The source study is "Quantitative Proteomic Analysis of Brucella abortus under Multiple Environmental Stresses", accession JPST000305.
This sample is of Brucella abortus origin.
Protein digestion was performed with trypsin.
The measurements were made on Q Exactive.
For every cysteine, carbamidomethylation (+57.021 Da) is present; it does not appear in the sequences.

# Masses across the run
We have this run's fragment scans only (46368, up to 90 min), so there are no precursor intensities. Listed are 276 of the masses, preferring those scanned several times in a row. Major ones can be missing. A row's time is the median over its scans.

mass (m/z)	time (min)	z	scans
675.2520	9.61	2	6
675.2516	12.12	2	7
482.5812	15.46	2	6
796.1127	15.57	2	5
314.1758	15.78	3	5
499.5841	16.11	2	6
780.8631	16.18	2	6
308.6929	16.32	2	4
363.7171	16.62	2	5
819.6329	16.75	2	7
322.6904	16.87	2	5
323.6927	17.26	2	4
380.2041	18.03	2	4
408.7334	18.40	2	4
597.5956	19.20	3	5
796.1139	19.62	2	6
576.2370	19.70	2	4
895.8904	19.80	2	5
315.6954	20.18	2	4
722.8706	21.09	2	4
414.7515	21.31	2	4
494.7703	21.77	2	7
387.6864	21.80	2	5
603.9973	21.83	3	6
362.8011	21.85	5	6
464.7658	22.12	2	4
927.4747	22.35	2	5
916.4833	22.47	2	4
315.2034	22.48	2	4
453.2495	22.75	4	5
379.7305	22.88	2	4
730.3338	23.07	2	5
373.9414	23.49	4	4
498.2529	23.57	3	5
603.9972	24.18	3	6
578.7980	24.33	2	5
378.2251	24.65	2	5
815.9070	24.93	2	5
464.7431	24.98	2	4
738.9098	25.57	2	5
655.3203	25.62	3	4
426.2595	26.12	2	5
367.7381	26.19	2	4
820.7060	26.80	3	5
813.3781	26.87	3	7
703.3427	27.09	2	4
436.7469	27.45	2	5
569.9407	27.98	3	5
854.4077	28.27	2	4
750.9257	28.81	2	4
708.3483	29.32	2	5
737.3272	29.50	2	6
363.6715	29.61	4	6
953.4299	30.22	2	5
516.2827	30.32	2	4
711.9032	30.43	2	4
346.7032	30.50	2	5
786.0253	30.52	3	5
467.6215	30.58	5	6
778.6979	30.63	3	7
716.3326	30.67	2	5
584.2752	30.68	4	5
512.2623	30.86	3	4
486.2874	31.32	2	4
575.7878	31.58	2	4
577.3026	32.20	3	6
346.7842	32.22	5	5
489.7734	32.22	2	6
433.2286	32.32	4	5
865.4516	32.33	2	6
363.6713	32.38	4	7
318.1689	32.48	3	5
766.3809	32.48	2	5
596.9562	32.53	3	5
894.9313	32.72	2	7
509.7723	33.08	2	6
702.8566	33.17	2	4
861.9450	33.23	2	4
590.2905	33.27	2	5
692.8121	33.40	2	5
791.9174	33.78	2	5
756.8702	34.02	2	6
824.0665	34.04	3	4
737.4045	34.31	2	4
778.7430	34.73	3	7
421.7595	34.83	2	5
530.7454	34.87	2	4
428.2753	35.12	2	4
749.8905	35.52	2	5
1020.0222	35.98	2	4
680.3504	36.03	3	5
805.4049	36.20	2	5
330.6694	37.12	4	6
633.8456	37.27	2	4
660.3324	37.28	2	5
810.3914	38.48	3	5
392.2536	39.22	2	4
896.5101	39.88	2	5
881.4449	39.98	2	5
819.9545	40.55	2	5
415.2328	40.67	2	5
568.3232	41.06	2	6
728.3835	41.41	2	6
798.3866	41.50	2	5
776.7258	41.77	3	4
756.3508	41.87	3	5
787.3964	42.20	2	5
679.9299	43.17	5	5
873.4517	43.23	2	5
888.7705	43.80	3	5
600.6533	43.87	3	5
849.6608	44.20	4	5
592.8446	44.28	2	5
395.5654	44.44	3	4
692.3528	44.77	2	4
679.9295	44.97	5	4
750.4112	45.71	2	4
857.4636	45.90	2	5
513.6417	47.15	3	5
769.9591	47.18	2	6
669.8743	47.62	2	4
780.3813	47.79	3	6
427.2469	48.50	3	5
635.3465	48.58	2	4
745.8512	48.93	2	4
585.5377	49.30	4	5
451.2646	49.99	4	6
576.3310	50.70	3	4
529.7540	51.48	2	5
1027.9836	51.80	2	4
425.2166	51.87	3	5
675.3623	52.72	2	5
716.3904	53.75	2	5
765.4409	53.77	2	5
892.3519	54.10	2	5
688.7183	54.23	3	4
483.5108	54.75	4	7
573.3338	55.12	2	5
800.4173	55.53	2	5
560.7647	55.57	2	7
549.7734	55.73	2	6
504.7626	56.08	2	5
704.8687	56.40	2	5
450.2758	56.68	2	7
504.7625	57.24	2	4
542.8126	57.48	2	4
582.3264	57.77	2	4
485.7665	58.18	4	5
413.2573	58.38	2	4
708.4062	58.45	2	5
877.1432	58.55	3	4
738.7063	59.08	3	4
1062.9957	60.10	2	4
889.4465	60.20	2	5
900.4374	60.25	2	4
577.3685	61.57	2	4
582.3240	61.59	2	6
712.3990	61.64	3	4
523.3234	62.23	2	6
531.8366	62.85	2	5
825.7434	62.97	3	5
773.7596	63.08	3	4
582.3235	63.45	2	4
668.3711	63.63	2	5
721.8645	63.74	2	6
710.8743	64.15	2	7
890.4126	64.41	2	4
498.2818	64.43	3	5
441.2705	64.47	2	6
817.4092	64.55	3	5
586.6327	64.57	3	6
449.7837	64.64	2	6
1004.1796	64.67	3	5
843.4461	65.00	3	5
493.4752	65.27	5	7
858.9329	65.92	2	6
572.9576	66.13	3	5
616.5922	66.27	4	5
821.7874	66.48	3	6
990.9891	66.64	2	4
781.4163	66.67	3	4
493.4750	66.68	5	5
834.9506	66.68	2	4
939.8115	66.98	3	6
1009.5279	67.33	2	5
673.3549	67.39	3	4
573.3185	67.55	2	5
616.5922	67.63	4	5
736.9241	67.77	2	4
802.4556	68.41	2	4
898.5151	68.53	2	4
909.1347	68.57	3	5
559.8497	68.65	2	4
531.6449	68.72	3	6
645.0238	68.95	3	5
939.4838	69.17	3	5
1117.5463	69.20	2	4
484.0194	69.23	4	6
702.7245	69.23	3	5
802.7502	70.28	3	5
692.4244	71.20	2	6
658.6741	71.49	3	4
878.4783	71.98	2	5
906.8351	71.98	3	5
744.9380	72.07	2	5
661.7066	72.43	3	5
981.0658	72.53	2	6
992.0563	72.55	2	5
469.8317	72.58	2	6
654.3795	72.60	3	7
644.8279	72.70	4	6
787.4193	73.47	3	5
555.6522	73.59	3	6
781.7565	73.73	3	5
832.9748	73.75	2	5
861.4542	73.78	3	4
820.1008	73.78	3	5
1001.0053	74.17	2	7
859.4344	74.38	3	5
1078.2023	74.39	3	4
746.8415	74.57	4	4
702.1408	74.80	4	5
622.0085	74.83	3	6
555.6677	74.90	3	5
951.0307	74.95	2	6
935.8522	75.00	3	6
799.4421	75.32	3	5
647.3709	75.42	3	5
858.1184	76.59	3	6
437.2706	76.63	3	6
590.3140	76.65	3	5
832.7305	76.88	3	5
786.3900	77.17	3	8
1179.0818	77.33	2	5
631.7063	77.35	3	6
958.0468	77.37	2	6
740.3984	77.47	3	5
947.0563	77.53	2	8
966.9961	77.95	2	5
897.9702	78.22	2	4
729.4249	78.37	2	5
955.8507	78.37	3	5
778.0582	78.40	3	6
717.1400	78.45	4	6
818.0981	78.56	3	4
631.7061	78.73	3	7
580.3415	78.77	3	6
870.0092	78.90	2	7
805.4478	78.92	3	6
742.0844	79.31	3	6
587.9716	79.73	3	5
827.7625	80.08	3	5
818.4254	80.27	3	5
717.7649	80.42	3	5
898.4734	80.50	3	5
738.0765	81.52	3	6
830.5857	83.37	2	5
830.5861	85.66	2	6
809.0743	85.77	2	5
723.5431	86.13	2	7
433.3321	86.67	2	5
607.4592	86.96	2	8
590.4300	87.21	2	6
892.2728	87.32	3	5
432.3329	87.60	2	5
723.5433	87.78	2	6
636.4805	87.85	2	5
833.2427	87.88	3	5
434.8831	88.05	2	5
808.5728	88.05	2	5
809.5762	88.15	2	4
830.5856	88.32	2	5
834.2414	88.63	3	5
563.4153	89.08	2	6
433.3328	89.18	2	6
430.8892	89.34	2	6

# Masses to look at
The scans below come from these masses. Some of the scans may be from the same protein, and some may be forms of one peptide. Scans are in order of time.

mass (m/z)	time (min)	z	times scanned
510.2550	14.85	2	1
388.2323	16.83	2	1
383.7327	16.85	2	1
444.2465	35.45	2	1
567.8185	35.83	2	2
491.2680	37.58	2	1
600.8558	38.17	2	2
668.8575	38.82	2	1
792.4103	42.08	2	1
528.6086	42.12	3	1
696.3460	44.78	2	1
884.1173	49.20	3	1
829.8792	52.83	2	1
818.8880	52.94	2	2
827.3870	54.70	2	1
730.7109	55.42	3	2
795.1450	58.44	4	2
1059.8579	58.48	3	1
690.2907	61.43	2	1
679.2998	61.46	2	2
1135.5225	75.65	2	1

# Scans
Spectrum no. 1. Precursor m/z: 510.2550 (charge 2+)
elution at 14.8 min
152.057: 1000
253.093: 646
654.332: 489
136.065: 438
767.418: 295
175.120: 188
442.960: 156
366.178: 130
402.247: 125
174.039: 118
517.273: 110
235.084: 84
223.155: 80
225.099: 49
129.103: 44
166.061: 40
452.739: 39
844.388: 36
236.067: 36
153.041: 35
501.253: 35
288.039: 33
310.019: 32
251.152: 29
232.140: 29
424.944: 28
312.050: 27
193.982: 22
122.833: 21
Likeliest peptide: DHIHN(+0.98)NLR (confident, 99%)
Ions assigned:
175.120	y1 +R
402.247	y3 +NL
517.273	y4 +N(+0.98)
654.332	y5 +H
767.418	y6 +I
452.739	y7++ +H
253.093	b2 +DH
366.178	b3 +I
235.084	b2-H2O
225.099	a2
501.253	p-H2O++
223.155	internal HI-CO
251.152	internal HI

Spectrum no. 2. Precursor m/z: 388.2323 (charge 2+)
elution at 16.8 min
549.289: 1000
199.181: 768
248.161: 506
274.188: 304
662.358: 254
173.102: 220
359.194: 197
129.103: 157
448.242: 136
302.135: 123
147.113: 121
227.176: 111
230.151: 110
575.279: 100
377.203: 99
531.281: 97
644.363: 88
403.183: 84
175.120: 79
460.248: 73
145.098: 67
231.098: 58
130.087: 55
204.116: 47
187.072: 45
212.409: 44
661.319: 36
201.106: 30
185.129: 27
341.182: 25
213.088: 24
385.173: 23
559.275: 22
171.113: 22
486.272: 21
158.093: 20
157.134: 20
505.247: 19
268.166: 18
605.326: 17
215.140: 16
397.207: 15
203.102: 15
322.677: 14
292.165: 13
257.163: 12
Likeliest peptide: IITAETK (confident, 99%)
Ions assigned:
147.113	y1 +K
248.161	y2 +T
377.203	y3 +E
448.242	y4 +A
549.289	y5 +T
227.176	b2 +II
129.103	y1-H2O
130.087	y1-NH3
230.151	y2-H2O
359.194	y3-H2O
531.281	y5-H2O
644.363	y6-H2O
199.181	a2
203.102	internal ET-CO
213.088	internal ET-H2O
215.140	internal IT
231.098	internal ET
302.135	internal TAE
403.183	internal TAET

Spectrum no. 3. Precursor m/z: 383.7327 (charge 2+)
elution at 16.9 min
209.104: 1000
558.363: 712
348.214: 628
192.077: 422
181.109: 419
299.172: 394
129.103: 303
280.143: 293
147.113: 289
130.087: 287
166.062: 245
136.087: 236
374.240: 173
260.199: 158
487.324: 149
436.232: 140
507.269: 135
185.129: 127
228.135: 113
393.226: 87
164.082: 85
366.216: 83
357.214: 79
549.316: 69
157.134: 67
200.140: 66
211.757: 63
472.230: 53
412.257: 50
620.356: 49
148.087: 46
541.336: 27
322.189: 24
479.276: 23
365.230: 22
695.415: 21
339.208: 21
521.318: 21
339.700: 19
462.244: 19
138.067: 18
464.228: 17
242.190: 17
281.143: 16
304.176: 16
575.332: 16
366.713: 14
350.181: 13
Likeliest peptide: AHALNLK (confident, 99%)
Ions assigned:
147.113	y1 +K
260.199	y2 +L
374.240	y3 +N
487.324	y4 +L
558.363	y5 +A
695.415	y6 +H
348.214	y6++
209.104	b2 +AH
280.143	b3 +A
393.226	b4 +L
507.269	b5 +N
620.356	b6 +L
129.103	y1-H2O
130.087	y1-NH3
357.214	y3-NH3
541.336	y5-NH3
339.700	y6-NH3++
181.109	a2
365.230	a4
479.276	a5
157.134	internal AL-CO
185.129	internal AL
200.140	internal LN-CO
228.135	internal LN
299.172	internal ALN
322.189	internal HAL
412.257	internal ALNL
436.232	internal HALN

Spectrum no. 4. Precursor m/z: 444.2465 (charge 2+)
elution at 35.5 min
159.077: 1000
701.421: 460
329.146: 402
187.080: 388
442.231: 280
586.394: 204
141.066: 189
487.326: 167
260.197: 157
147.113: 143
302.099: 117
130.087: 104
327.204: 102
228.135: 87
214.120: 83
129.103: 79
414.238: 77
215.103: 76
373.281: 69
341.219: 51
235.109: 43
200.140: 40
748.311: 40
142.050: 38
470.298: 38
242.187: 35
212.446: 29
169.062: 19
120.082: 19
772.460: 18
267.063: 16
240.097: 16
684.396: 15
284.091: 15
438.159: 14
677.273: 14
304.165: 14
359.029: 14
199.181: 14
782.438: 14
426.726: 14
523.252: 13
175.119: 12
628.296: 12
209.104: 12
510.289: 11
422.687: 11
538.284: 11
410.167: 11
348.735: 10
Likeliest peptide: DADVNLIK (confident, 99%)
Ions assigned:
147.113	y1 +K
260.197	y2 +I
373.281	y3 +L
487.326	y4 +N
586.394	y5 +V
701.421	y6 +D
772.460	y7 +A
302.099	b3 +DAD
628.296	b6 +VNL
129.103	y1-H2O
130.087	y1-NH3
242.187	y2-H2O
470.298	y4-NH3
684.396	y6-NH3
169.062	b2-H2O
284.091	b3-H2O
159.077	a2
200.140	internal NL-CO
214.120	internal VN
215.103	internal DV
228.135	internal NL
327.204	internal VNL
329.146	internal DVN
341.219	internal NLI
442.231	internal DVNL

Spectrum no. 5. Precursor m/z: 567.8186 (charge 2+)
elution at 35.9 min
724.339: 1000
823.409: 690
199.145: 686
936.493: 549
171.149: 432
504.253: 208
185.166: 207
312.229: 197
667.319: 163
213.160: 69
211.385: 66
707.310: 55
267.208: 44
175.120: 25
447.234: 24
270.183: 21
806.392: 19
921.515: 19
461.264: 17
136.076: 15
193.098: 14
Likeliest peptide: VVIVGYGSQGR (confident, 99%)
Ions assigned:
175.120	y1 +R
447.234	y4 +SQG
504.253	y5 +G
667.319	y6 +Y
724.339	y7 +G
823.409	y8 +V
936.493	y9 +I
199.145	b2 +VV
312.229	b3 +I
707.310	y7-NH3
171.149	a2
185.166	internal VI-CO
213.160	internal VI
270.183	internal IVG
136.076	immonium Y

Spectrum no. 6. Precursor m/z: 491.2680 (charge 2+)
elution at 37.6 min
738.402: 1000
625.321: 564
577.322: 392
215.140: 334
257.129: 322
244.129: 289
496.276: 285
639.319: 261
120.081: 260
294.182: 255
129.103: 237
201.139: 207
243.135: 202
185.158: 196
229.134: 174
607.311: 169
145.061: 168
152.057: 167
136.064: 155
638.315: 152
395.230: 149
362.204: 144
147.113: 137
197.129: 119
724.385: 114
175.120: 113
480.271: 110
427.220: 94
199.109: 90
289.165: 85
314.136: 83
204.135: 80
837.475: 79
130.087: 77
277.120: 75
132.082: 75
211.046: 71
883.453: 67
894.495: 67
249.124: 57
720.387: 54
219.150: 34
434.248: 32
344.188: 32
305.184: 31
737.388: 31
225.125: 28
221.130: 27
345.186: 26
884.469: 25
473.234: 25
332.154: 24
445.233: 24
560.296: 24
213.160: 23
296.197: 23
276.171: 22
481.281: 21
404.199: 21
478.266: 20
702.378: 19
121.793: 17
Likeliest peptide: SGVIETTFK (confident, 99%)
Ions assigned:
147.113	y1 +K
294.182	y2 +F
395.230	y3 +T
496.276	y4 +T
625.321	y5 +E
738.402	y6 +I
837.475	y7 +V
894.495	y8 +G
145.061	b2 +SG
244.129	b3 +V
129.103	y1-H2O
130.087	y1-NH3
276.171	y2-H2O
478.266	y4-H2O
607.311	y5-H2O
720.387	y6-H2O
213.160	internal VI
221.130	internal TF-CO
249.124	internal TF
445.233	internal IETT
120.081	immonium F
Probable co-eluting peptide: ELVFEGTGK [z=2] - y2 204.135, b2 243.135, y3 305.184, y4 362.204, y6 638.315, y7 737.388

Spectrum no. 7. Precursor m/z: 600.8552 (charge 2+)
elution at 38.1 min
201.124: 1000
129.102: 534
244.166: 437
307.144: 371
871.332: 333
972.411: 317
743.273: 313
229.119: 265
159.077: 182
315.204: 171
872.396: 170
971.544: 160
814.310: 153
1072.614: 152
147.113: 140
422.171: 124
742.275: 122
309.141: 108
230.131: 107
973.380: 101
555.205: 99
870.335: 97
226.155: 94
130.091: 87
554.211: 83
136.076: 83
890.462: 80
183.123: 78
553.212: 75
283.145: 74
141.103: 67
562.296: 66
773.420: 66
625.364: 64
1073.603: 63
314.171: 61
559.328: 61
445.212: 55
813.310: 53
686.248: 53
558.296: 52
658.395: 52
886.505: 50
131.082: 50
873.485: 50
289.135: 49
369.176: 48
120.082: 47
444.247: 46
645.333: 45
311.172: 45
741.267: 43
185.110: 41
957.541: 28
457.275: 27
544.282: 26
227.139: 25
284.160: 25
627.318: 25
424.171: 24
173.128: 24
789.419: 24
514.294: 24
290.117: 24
Likeliest peptide: KTVDVVMIAPK (confident, 99%)
Ions assigned:
147.113	y1 +K
244.166	y2 +P
315.204	y3 +A
559.328	y5 +MI
658.395	y6 +V
971.544	y9 +VDV
1072.614	y10 +T
444.247	b4
773.420	b7 +VVM
886.505	b8 +I
957.541	b9 +A
129.102	y1-H2O
226.155	y2-H2O
227.139	y2-NH3
625.364	b6-NH3

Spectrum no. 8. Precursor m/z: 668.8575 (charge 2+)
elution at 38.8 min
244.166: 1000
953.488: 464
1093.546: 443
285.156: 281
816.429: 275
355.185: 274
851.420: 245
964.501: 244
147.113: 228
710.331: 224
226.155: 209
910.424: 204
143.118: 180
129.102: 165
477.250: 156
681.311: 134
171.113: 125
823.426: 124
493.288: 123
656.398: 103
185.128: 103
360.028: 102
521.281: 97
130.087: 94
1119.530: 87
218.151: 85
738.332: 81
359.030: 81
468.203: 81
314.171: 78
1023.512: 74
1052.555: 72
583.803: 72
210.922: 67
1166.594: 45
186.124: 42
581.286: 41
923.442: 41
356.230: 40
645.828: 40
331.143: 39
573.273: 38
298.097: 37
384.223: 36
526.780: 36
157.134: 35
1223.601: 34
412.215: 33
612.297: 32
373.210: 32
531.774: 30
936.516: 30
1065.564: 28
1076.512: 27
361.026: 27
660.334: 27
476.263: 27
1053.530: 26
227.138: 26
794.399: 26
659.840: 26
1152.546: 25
Likeliest peptide: GLNVHCGLIEPK (confident, 99%)
Ions assigned:
147.113	y1 +K
244.166	y2 +P
373.210	y3 +E
656.398	y6 +GLI
816.429	y7 +C
953.488	y8 +H
477.250	y8++
1052.555	y9 +V
526.780	y9++
1166.594	y10 +N
583.803	y10++
171.113	b2 +GL
285.156	b3 +N
384.223	b4 +V
521.281	b5 +H
681.311	b6 +C
738.332	b7 +G
851.420	b8 +L
964.501	b9 +I
1093.546	b10 +E
129.102	y1-H2O
130.087	y1-NH3
226.155	y2-H2O
227.138	y2-NH3
1076.512	b10-NH3
143.118	a2
356.230	a4
493.288	a5
823.426	a8
298.097	internal HC
331.143	internal CGL
468.203	internal HCGL

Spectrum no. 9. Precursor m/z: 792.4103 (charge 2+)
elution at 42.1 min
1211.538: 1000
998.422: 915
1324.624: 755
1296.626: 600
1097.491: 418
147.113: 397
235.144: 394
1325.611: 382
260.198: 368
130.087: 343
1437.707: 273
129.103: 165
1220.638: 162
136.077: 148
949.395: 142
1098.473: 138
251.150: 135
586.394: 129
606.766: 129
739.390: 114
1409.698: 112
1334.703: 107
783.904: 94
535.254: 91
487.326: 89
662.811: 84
Compared with scan 4, this peptide measures about 696.33 Da heavier. Recurring here: scan 4's y1, y2, y4 and y5. Moved by the same mass: scan 4's b3 to 998.422 (b8 here), b6 to 1324.624 (b11 here).
Likeliest peptide: VYYDRDADVNLIK (probable, 90%)
Ions assigned:
147.113	y1 +K
260.198	y2 +I
487.326	y4 +NL
586.394	y5 +V
998.422	b8
1097.491	b9 +V
1211.538	b10 +N
1324.624	b11 +L
662.811	b11++
1437.707	b12 +I
129.103	y1-H2O
130.087	y1-NH3
235.144	a2
1296.626	a11
783.904	p-NH3++
136.077	immonium Y

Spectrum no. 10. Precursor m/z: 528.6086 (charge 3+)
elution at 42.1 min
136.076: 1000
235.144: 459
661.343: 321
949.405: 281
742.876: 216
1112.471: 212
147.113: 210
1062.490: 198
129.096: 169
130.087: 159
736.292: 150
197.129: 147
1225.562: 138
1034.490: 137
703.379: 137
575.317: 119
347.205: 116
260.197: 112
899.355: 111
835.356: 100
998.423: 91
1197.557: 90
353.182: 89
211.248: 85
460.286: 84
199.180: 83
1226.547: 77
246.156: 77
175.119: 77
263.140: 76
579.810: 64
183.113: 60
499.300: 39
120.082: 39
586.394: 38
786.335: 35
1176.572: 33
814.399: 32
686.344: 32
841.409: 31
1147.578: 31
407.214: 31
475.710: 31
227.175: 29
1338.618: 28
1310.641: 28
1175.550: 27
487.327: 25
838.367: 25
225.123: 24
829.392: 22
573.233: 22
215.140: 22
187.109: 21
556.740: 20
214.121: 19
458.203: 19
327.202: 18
The same neutral mass as scan 9, in a different charge state and at about the same time. The peaks in common include that scan's b8, y1, y2, y4 and y5.
Likeliest peptide: VYYDRDADVNLIK (confident, 99%)
Ions assigned:
147.113	y1 +K
260.197	y2 +I
487.327	y4 +NL
586.394	y5 +V
579.810	y10++
661.343	y11++ +Y
742.876	y12++ +Y
263.140	b2 +VY
998.423	b8
130.087	y1-NH3
235.144	a2
199.180	internal LI-CO
214.121	internal VN
227.175	internal LI
327.202	internal VNL
458.203	internal DRDA
136.076	immonium Y

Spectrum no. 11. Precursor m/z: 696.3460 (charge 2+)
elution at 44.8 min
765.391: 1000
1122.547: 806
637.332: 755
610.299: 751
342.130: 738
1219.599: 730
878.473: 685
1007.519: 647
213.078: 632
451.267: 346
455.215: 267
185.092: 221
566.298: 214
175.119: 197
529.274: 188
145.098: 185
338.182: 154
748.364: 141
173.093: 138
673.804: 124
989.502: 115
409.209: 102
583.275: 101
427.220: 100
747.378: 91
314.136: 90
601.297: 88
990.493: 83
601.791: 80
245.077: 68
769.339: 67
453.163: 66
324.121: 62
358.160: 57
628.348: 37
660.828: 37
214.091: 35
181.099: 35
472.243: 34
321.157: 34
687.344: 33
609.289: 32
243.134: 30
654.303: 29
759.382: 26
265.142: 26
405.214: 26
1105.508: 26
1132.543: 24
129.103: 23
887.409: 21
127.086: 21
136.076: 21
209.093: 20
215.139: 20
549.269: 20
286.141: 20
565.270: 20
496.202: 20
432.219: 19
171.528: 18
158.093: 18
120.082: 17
Likeliest peptide: ATPDELQADIYR (confident, 99%)
Ions assigned:
175.119	y1 +R
338.182	y2 +Y
451.267	y3 +I
566.298	y4 +D
637.332	y5 +A
765.391	y6 +Q
878.473	y7 +L
1007.519	y8 +E
1122.547	y9 +D
1219.599	y10 +P
610.299	y10++
660.828	y11++ +T
173.093	b2 +AT
158.093	y1-NH3
321.157	y2-NH3
549.269	y4-NH3
747.378	y6-H2O
748.364	y6-NH3
989.502	y8-H2O
990.493	y8-NH3
601.297	y10-H2O++
601.791	y10-NH3++
496.202	b5-H2O
609.289	b6-H2O
145.098	a2
687.344	p-H2O++
215.139	internal EL-CO
243.134	internal EL
245.077	internal DE
314.136	internal TPD
324.121	internal PDE-H2O
342.130	internal PDE
358.160	internal DEL
455.215	internal PDEL
583.275	internal PDELQ
136.076	immonium Y

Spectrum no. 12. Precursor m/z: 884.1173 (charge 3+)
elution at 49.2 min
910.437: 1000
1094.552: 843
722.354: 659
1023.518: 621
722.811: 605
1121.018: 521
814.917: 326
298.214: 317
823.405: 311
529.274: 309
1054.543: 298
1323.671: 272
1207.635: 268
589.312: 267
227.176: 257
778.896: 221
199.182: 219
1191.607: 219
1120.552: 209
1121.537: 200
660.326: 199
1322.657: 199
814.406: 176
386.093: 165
Likeliest peptide: LIAIHQDASGNAHDLALSYASGVGGGR (probable, 90%)
Ions assigned:
589.312	y7
823.405	y9 +YA
910.437	y10 +S
1023.518	y11 +L
1094.552	y12 +A
1207.635	y13 +L
1322.657	y14 +D
227.176	b2 +LI
298.214	b3 +A
1120.552	b11
1191.607	b12 +A
722.354	b14++ +HD
778.896	b15++ +L
814.406	b16++ +A
199.182	a2
1323.671	y14 iso1

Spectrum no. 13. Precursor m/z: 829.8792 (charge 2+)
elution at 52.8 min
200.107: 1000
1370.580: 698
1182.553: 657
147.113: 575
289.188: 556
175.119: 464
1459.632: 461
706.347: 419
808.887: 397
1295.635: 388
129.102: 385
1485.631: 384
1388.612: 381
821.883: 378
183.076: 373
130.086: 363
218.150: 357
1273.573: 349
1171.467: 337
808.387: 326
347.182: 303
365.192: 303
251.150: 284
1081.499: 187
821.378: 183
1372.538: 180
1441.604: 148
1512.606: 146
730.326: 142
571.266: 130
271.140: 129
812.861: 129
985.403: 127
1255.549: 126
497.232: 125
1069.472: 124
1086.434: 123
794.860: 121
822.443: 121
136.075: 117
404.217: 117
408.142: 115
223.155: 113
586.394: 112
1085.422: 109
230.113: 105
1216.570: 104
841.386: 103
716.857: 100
Likeliest peptide: AQADGFEVMNVADAAK with a sodium ion in place of a proton (+21.982 Da) (unlocalised) (probable, 90%)
Ions assigned:
147.113	y1 +K
218.150	y2 +A
289.188	y3 +A
404.217	y4 +D
1216.570	y11
1273.573	y12 +G
1388.612	y13 +D
1459.632	y14 +A
730.326	y14++
271.140	b3 +AQA
1085.422	b10
1255.549	b12 +VA
1370.580	b13 +D
1441.604	b14 +A
129.102	y1-H2O
130.086	y1-NH3
183.076	b2-NH3
821.378	p-NH3++
1086.434	b10 iso1

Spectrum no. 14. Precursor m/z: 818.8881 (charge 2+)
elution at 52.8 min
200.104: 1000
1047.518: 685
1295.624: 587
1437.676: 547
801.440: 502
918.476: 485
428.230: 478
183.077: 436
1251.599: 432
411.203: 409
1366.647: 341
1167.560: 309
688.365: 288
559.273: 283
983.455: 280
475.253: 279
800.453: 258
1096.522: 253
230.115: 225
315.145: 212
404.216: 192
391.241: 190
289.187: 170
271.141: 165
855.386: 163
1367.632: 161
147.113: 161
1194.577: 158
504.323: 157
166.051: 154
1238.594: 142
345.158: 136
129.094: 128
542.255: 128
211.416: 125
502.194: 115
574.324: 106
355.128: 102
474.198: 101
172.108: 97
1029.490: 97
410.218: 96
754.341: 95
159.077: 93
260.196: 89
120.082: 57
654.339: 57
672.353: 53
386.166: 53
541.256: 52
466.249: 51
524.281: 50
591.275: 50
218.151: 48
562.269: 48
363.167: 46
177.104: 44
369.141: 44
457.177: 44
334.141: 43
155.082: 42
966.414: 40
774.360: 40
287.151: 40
Relative to scan 13, the neutral mass is about 21.98 Da lighter. Shared peaks include that scan's b3, y1, y2, y3 and y4. Shifted by that mass: that scan's y11 to 1194.577, y12 to 1251.599, y13 to 1366.647, y14 to 1437.676.
Likeliest peptide: AQADGFEVMNVADAAK (confident, 99%)
Ions assigned:
147.113	y1 +K
218.151	y2 +A
289.187	y3 +A
404.216	y4 +D
475.253	y5 +A
574.324	y6 +V
688.365	y7 +N
918.476	y9 +VM
1047.518	y10 +E
1194.577	y11 +F
1251.599	y12 +G
1366.647	y13 +D
1437.676	y14 +A
200.104	b2 +AQ
271.141	b3 +A
386.166	b4 +D
774.360	y15-H2O++
183.077	b2-NH3
369.141	b4-NH3
172.108	a2
334.141	internal GFE
345.158	internal VMN
120.082	immonium F
Probable co-eluting peptide: TGAIGAAIQTYAESER [z=2] - b2 159.077, b3 230.115, y5 591.275, y6 754.341, y7 855.386, y12 1295.624

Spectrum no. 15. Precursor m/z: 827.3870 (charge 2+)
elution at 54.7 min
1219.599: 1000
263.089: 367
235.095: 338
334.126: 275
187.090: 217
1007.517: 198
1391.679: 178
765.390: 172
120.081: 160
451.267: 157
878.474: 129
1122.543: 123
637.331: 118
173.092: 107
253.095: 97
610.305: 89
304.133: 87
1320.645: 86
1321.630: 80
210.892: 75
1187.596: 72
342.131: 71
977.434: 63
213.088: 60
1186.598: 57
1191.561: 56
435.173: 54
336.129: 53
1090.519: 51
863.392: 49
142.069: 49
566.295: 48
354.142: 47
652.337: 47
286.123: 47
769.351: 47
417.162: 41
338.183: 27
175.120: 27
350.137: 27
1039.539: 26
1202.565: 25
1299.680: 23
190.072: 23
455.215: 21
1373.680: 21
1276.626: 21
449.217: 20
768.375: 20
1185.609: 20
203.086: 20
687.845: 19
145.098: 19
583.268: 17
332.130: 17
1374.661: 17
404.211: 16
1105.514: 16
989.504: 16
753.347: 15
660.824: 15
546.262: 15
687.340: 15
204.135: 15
Against scan 11, the neutral mass is about 262.08 Da heavier. Shared peaks include scan 11's y5, y6, y7, y8, y9, y10, y10++ and y11++. Shifted by that mass: scan 11's b2 to 435.173 (b4 here).
Likeliest peptide: MMATPDELQADIYR (confident, 99%)
Ions assigned:
175.120	y1 +R
338.183	y2 +Y
451.267	y3 +I
566.295	y4 +D
637.331	y5 +A
765.390	y6 +Q
878.474	y7 +L
1007.517	y8 +E
1122.543	y9 +D
1219.599	y10 +P
610.305	y10++
1320.645	y11 +T
660.824	y11++
1391.679	y12 +A
263.089	b2 +MM
334.126	b3 +A
435.173	b4 +T
989.504	y8-H2O
1105.514	y9-NH3
1202.565	y10-NH3
1373.680	y12-H2O
1374.661	y12-NH3
687.340	y12-H2O++
753.347	y13-NH3++
417.162	b4-H2O
235.095	a2
145.098	internal AT-CO
173.092	internal AT
203.086	internal MA
213.088	internal PD
286.123	internal MAT-H2O
304.133	internal MAT
342.131	internal PDE
455.215	internal PDEL
687.845	y12-H2O++ iso1

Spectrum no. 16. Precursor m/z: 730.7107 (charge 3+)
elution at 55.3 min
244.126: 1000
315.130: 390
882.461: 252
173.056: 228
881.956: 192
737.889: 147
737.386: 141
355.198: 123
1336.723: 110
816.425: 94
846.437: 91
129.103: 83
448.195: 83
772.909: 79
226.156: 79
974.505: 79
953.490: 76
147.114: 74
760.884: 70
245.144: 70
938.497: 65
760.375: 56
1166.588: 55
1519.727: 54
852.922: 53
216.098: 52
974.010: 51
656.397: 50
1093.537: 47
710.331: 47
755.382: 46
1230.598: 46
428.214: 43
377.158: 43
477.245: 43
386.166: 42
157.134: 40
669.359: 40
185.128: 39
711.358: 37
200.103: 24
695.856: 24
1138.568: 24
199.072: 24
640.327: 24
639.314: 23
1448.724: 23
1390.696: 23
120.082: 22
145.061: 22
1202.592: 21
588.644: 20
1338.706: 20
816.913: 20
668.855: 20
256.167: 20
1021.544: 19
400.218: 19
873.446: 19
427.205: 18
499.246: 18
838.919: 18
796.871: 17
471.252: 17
Compared with scan 8, the neutral mass is about 853.41 Da heavier. The peaks in common include that scan's y1, y6, y7, y8, y8++ and y10. Moved by the same mass: that scan's b3 to 1138.568 (b12 here).
Likeliest peptide: DGAAIAFAHGLNVHCGLIEPK (confident, 99%)
Ions assigned:
147.114	y1 +K
656.397	y6
816.425	y7 +C
953.490	y8 +H
477.245	y8++
1166.588	y10 +NV
1336.723	y12 +GL
668.855	y12++
737.386	y13++ +H
772.909	y14++ +A
846.437	y15++ +F
881.956	y16++ +A
938.497	y17++ +I
974.010	y18++ +A
173.056	b2 +DG
315.130	b4 +AA
428.214	b5 +I
499.246	b6 +A
1138.568	b12
852.922	b17++
129.103	y1-H2O
226.156	y2-H2O
355.198	y3-H2O
873.446	y16-NH3++
145.061	a2
216.098	a3
400.218	a5
471.252	a6
157.134	internal AI-CO
185.128	internal AI
200.103	internal GAA
256.167	internal AAI
427.205	internal AFAH
120.082	immonium F
737.889	y13++ iso1
882.461	y16++ iso1
974.505	y18++ iso1

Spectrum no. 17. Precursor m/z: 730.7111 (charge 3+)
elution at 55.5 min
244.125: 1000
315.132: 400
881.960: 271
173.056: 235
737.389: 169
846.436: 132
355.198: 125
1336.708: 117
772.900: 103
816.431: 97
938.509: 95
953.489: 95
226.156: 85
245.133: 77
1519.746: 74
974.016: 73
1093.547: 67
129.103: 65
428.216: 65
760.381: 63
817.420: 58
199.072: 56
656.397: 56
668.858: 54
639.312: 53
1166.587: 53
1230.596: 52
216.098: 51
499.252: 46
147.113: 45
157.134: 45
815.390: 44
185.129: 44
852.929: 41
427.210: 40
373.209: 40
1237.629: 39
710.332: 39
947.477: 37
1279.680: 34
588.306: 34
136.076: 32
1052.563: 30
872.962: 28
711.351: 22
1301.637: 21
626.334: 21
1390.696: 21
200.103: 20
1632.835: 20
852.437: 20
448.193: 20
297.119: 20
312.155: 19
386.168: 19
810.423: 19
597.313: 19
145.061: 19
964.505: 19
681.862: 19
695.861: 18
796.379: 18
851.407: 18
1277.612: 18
Same precursor as scan 16 and at about the same time. The peaks in common include scan 16's y12, y12++, y13++, y14++, y15++, y16++, y17++ and y18++.
Likeliest peptide: DGAAIAFAHGLNVHCGLIEPK (confident, 99%)
Ions assigned:
147.113	y1 +K
373.209	y3 +EP
656.397	y6 +GLI
816.431	y7 +C
953.489	y8 +H
1052.563	y9 +V
1166.587	y10 +N
1279.680	y11 +L
1336.708	y12 +G
668.858	y12++
737.389	y13++ +H
772.900	y14++ +A
846.436	y15++ +F
881.960	y16++ +A
938.509	y17++ +I
974.016	y18++ +A
173.056	b2 +DG
315.132	b4 +AA
428.216	b5 +I
499.252	b6 +A
1237.629	b13
796.379	b16++ +HCG
852.929	b17++ +L
129.103	y1-H2O
226.156	y2-H2O
355.198	y3-H2O
872.962	y16-H2O++
297.119	b4-H2O
145.061	a2
216.098	a3
157.134	internal AI-CO
185.129	internal AI
200.103	internal GAA
427.210	internal AFAH

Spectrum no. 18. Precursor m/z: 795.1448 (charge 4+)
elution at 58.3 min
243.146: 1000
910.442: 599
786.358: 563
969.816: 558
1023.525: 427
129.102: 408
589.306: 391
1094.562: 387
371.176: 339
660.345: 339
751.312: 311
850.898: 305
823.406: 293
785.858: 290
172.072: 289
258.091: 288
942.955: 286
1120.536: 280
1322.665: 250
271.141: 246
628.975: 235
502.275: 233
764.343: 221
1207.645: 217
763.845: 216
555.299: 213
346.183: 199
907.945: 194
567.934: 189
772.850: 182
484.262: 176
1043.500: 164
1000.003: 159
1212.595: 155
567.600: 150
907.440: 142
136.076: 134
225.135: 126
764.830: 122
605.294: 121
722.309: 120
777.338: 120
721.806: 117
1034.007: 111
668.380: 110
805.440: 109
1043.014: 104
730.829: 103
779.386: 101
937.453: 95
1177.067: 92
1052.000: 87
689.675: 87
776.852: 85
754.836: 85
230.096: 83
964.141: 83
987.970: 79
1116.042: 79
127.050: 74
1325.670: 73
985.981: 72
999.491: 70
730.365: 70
Relative to scan 12, the neutral mass is about 527.22 Da heavier. The peaks in common include scan 12's y7, y9, y10, y11, y12, y13 and y14.
Likeliest peptide: GGGVPCLIAIHQDASGNAHDLALSYASGVGGGR (confident, 99%)
Ions assigned:
346.183	y4
502.275	y6 +GV
589.306	y7 +S
660.345	y8 +A
823.406	y9 +Y
910.442	y10 +S
1023.525	y11 +L
1094.562	y12 +A
1207.645	y13 +L
1322.665	y14 +D
730.365	y15++ +H
987.970	y21++
1052.000	y22++ +Q
1120.536	y23++ +H
1177.067	y24++ +I
1212.595	y25++ +A
1325.670	y27++ +LI
937.453	y28+++ +C
969.816	y29+++ +P
172.072	b3 +GGG
271.141	b4 +V
243.146	a4
230.096	internal PC-CO
258.091	internal PC
371.176	internal PCL
484.262	internal PCLI
555.299	internal PCLIA
668.380	internal PCLIAI
136.076	immonium Y

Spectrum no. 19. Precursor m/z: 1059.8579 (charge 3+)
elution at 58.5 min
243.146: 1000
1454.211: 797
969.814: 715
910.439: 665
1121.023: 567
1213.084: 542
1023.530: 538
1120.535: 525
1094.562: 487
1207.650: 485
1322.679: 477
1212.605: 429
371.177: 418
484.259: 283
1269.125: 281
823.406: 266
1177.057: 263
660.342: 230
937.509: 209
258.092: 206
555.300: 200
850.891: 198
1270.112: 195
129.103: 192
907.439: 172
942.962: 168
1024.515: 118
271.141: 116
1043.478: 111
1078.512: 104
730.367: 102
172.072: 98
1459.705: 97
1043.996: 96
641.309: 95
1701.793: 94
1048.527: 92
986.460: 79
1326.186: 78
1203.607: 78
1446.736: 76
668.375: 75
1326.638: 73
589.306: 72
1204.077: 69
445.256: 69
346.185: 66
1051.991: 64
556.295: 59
The same neutral mass as scan 18, at another charge and at about the same time. Recurring here: that scan's y12, y13, y14, y15++, y22++, y23++, y24++ and y25++.
Likeliest peptide: GGGVPCLIAIHQDASGNAHDLALSYASGVGGGR (confident, 99%)
Ions assigned:
346.185	y4
445.256	y5 +V
589.306	y7 +SG
660.342	y8 +A
823.406	y9 +Y
910.439	y10 +S
1023.530	y11 +L
1094.562	y12 +A
1207.650	y13 +L
1322.679	y14 +D
1459.705	y15 +H
730.367	y15++
1051.991	y22++
1120.535	y23++ +H
1177.057	y24++ +I
1212.605	y25++ +A
1269.125	y26++ +I
1454.211	y29++ +PCL
172.072	b3 +GGG
271.141	b4 +V
641.309	b7 +PCL
1203.607	b12
1043.478	y22-NH3++
1204.077	y25-NH3++
1701.793	b18-NH3
243.146	a4
258.092	internal PC
371.177	internal PCL
484.259	internal PCLI
555.300	internal PCLIA

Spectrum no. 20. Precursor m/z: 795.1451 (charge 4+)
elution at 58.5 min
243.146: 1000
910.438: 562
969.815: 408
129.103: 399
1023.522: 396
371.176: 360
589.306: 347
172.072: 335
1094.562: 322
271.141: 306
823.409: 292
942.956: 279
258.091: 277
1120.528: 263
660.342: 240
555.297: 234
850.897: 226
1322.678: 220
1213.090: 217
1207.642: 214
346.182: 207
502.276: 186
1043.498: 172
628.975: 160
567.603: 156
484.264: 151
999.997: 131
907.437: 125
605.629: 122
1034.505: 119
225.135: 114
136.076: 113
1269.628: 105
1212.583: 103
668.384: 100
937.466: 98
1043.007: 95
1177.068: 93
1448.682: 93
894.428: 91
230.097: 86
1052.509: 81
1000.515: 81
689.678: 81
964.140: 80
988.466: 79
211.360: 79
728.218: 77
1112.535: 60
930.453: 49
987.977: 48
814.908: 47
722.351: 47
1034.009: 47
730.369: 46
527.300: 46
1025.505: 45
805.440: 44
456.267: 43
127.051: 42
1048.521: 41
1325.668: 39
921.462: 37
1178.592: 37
Same neutral mass as scan 19, in a different charge state and at about the same time. Recurring here: that scan's y11, y12, y13, y14, y15++, y23++, y24++ and y25++.
Likeliest peptide: GGGVPCLIAIHQDASGNAHDLALSYASGVGGGR (confident, 99%)
Ions assigned:
346.182	y4
502.276	y6 +GV
589.306	y7 +S
660.342	y8 +A
823.409	y9 +Y
910.438	y10 +S
1023.522	y11 +L
1094.562	y12 +A
1207.642	y13 +L
1322.678	y14 +D
730.369	y15++ +H
930.453	y20++
987.977	y21++ +D
1120.528	y23++ +HQ
1177.068	y24++ +I
1212.583	y25++ +A
1325.668	y27++ +LI
937.466	y28+++ +C
969.815	y29+++ +P
172.072	b3 +GGG
271.141	b4 +V
921.462	y20-H2O++
1043.498	y22-NH3++
243.146	a4
230.097	internal PC-CO
258.091	internal PC
371.176	internal PCL
555.297	internal PCLIA
668.384	internal PCLIAI
136.076	immonium Y
1213.090	y25++ iso1

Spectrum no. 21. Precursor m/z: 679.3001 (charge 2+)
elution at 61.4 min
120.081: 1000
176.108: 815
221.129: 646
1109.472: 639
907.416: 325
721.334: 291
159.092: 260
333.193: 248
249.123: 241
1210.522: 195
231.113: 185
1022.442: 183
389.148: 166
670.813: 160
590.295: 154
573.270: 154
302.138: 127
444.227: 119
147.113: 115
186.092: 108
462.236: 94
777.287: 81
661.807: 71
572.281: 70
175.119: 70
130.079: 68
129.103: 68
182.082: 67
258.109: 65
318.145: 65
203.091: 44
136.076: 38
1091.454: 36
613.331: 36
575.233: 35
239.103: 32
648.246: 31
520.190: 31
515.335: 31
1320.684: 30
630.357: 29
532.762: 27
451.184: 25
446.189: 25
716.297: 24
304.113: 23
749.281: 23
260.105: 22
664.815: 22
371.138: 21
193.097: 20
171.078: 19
Likeliest peptide: FTSDWMQEWK (confident, 99%)
Ions assigned:
147.113	y1 +K
333.193	y2 +W
462.236	y3 +E
590.295	y4 +Q
721.334	y5 +M
907.416	y6 +W
1022.442	y7 +D
1109.472	y8 +S
1210.522	y9 +T
249.123	b2 +FT
451.184	b4 +SD
129.103	y1-H2O
444.227	y3-H2O
572.281	y4-H2O
573.270	y4-NH3
231.113	b2-H2O
318.145	b3-H2O
221.129	a2
258.109	internal QE
260.105	internal MQ
304.113	internal TSD
371.138	internal SDW-H2O
389.148	internal SDW
446.189	internal WMQ
520.190	internal SDWM
575.233	internal WMQE
120.081	immonium F
159.092	immonium W

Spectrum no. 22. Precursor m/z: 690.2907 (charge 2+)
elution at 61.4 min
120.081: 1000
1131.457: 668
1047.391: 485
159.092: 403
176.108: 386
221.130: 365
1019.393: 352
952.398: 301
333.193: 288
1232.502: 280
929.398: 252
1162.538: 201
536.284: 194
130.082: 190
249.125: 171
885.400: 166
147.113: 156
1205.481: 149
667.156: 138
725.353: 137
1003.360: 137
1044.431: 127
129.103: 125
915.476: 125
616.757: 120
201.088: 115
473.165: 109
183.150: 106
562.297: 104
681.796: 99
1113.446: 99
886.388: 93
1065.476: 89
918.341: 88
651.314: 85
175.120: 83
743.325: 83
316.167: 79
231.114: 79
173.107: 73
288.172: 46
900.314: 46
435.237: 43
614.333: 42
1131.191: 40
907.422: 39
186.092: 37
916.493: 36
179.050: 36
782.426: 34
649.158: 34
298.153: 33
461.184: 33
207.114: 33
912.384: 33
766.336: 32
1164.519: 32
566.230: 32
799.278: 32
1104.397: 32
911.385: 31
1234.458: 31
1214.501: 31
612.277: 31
Compared with scan 21, this peptide measures about 21.98 Da heavier. The peaks in common include that scan's b2, y1 and y2. Moved by the same mass: scan 21's y4 to 612.277, y5 to 743.325, y6 to 929.398, y7 to 1044.431, y8 to 1131.457.
Likeliest peptide: FTSDWMQEWK plus a sodium ion in place of a proton (+21.982 Da), site not determined (probable, 90%)
Ions assigned:
147.113	y1 +K
333.193	y2 +W
612.277	y4 +QE(+21.98)
743.325	y5 +M
929.398	y6 +W
1044.431	y7 +D
1131.457	y8 +S
566.230	y8++
1232.502	y9 +T
616.757	y9++
249.125	b2 +FT
1047.391	b8
129.103	y1-H2O
316.167	y2-NH3
911.385	y6-H2O
1113.446	y8-H2O
1214.501	y9-H2O
231.114	b2-H2O
221.130	a2
1019.393	a8
120.081	immonium F
159.092	immonium W
912.384	y6-H2O iso1

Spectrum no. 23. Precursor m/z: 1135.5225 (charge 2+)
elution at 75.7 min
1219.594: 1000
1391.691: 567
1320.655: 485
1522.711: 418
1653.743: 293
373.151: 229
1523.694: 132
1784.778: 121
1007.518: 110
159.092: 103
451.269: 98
Compared with scan 15, this peptide measures about 616.27 Da heavier. Shared peaks include that scan's y3, y8, y10, y11 and y12.
Likeliest peptide: WADLMMMATPDELQADIYR (confident, 99%)
Ions assigned:
451.269	y3 +IYR
1007.518	y8
1219.594	y10 +PD
1320.655	y11 +T
1391.691	y12 +A
1522.711	y13 +M
1653.743	y14 +M
1784.778	y15 +M
373.151	b3 +WAD
159.092	immonium W

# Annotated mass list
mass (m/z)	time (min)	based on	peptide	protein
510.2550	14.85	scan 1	DHIHN(+0.98)NLR	ilvC
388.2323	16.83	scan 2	IITAETK	ilvC
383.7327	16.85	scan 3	AHALNLK	ilvC
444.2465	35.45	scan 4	DADVNLIK	ilvC
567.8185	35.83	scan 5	VVIVGYGSQGR	ilvC
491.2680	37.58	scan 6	SGVIETTFK	ilvC
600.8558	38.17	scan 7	KTVDVVMIAPK	ilvC
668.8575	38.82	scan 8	GLNVHCGLIEPK	ilvC
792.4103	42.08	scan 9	VYYDRDADVNLIK	ilvC
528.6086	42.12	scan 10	VYYDRDADVNLIK	ilvC
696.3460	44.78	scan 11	ATPDELQADIYR	ilvC
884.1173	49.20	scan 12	LIAIHQDASGNAHDLALSYASGVGGGR	ilvC
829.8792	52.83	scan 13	AQADGFEVMNVADAAK, carrying a sodium ion in place of a proton (+21.982 Da) at an undetermined site	ilvC
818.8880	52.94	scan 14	AQADGFEVMNVADAAK	ilvC
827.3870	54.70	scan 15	MMATPDELQADIYR	ilvC
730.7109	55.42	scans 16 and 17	DGAAIAFAHGLNVHCGLIEPK	ilvC
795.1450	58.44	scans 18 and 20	GGGVPCLIAIHQDASGNAHDLALSYASGVGGGR	ilvC
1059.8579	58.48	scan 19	GGGVPCLIAIHQDASGNAHDLALSYASGVGGGR	ilvC
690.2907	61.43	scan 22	FTSDWMQEWK + a sodium ion in place of a proton (+21.982 Da) (site open)	ilvC
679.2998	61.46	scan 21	FTSDWMQEWK	ilvC
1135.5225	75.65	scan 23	WADLMMMATPDELQADIYR	ilvC

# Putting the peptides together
- Scans 1, 2, 3, 4, 5, 6, 7, 8, 9, 10, 11, 12, 13, 14, 15, 16, 17, 18, 19, 20, 21, 22 and 23: 17 peptides of Ketol-acid reductoisomerase (NADP(+)) (ilvC, Q57CC7). These scans cover residues 3-15, 19-36, 57-131, 144-185, 266-272 and 287-296 of its 339 residues.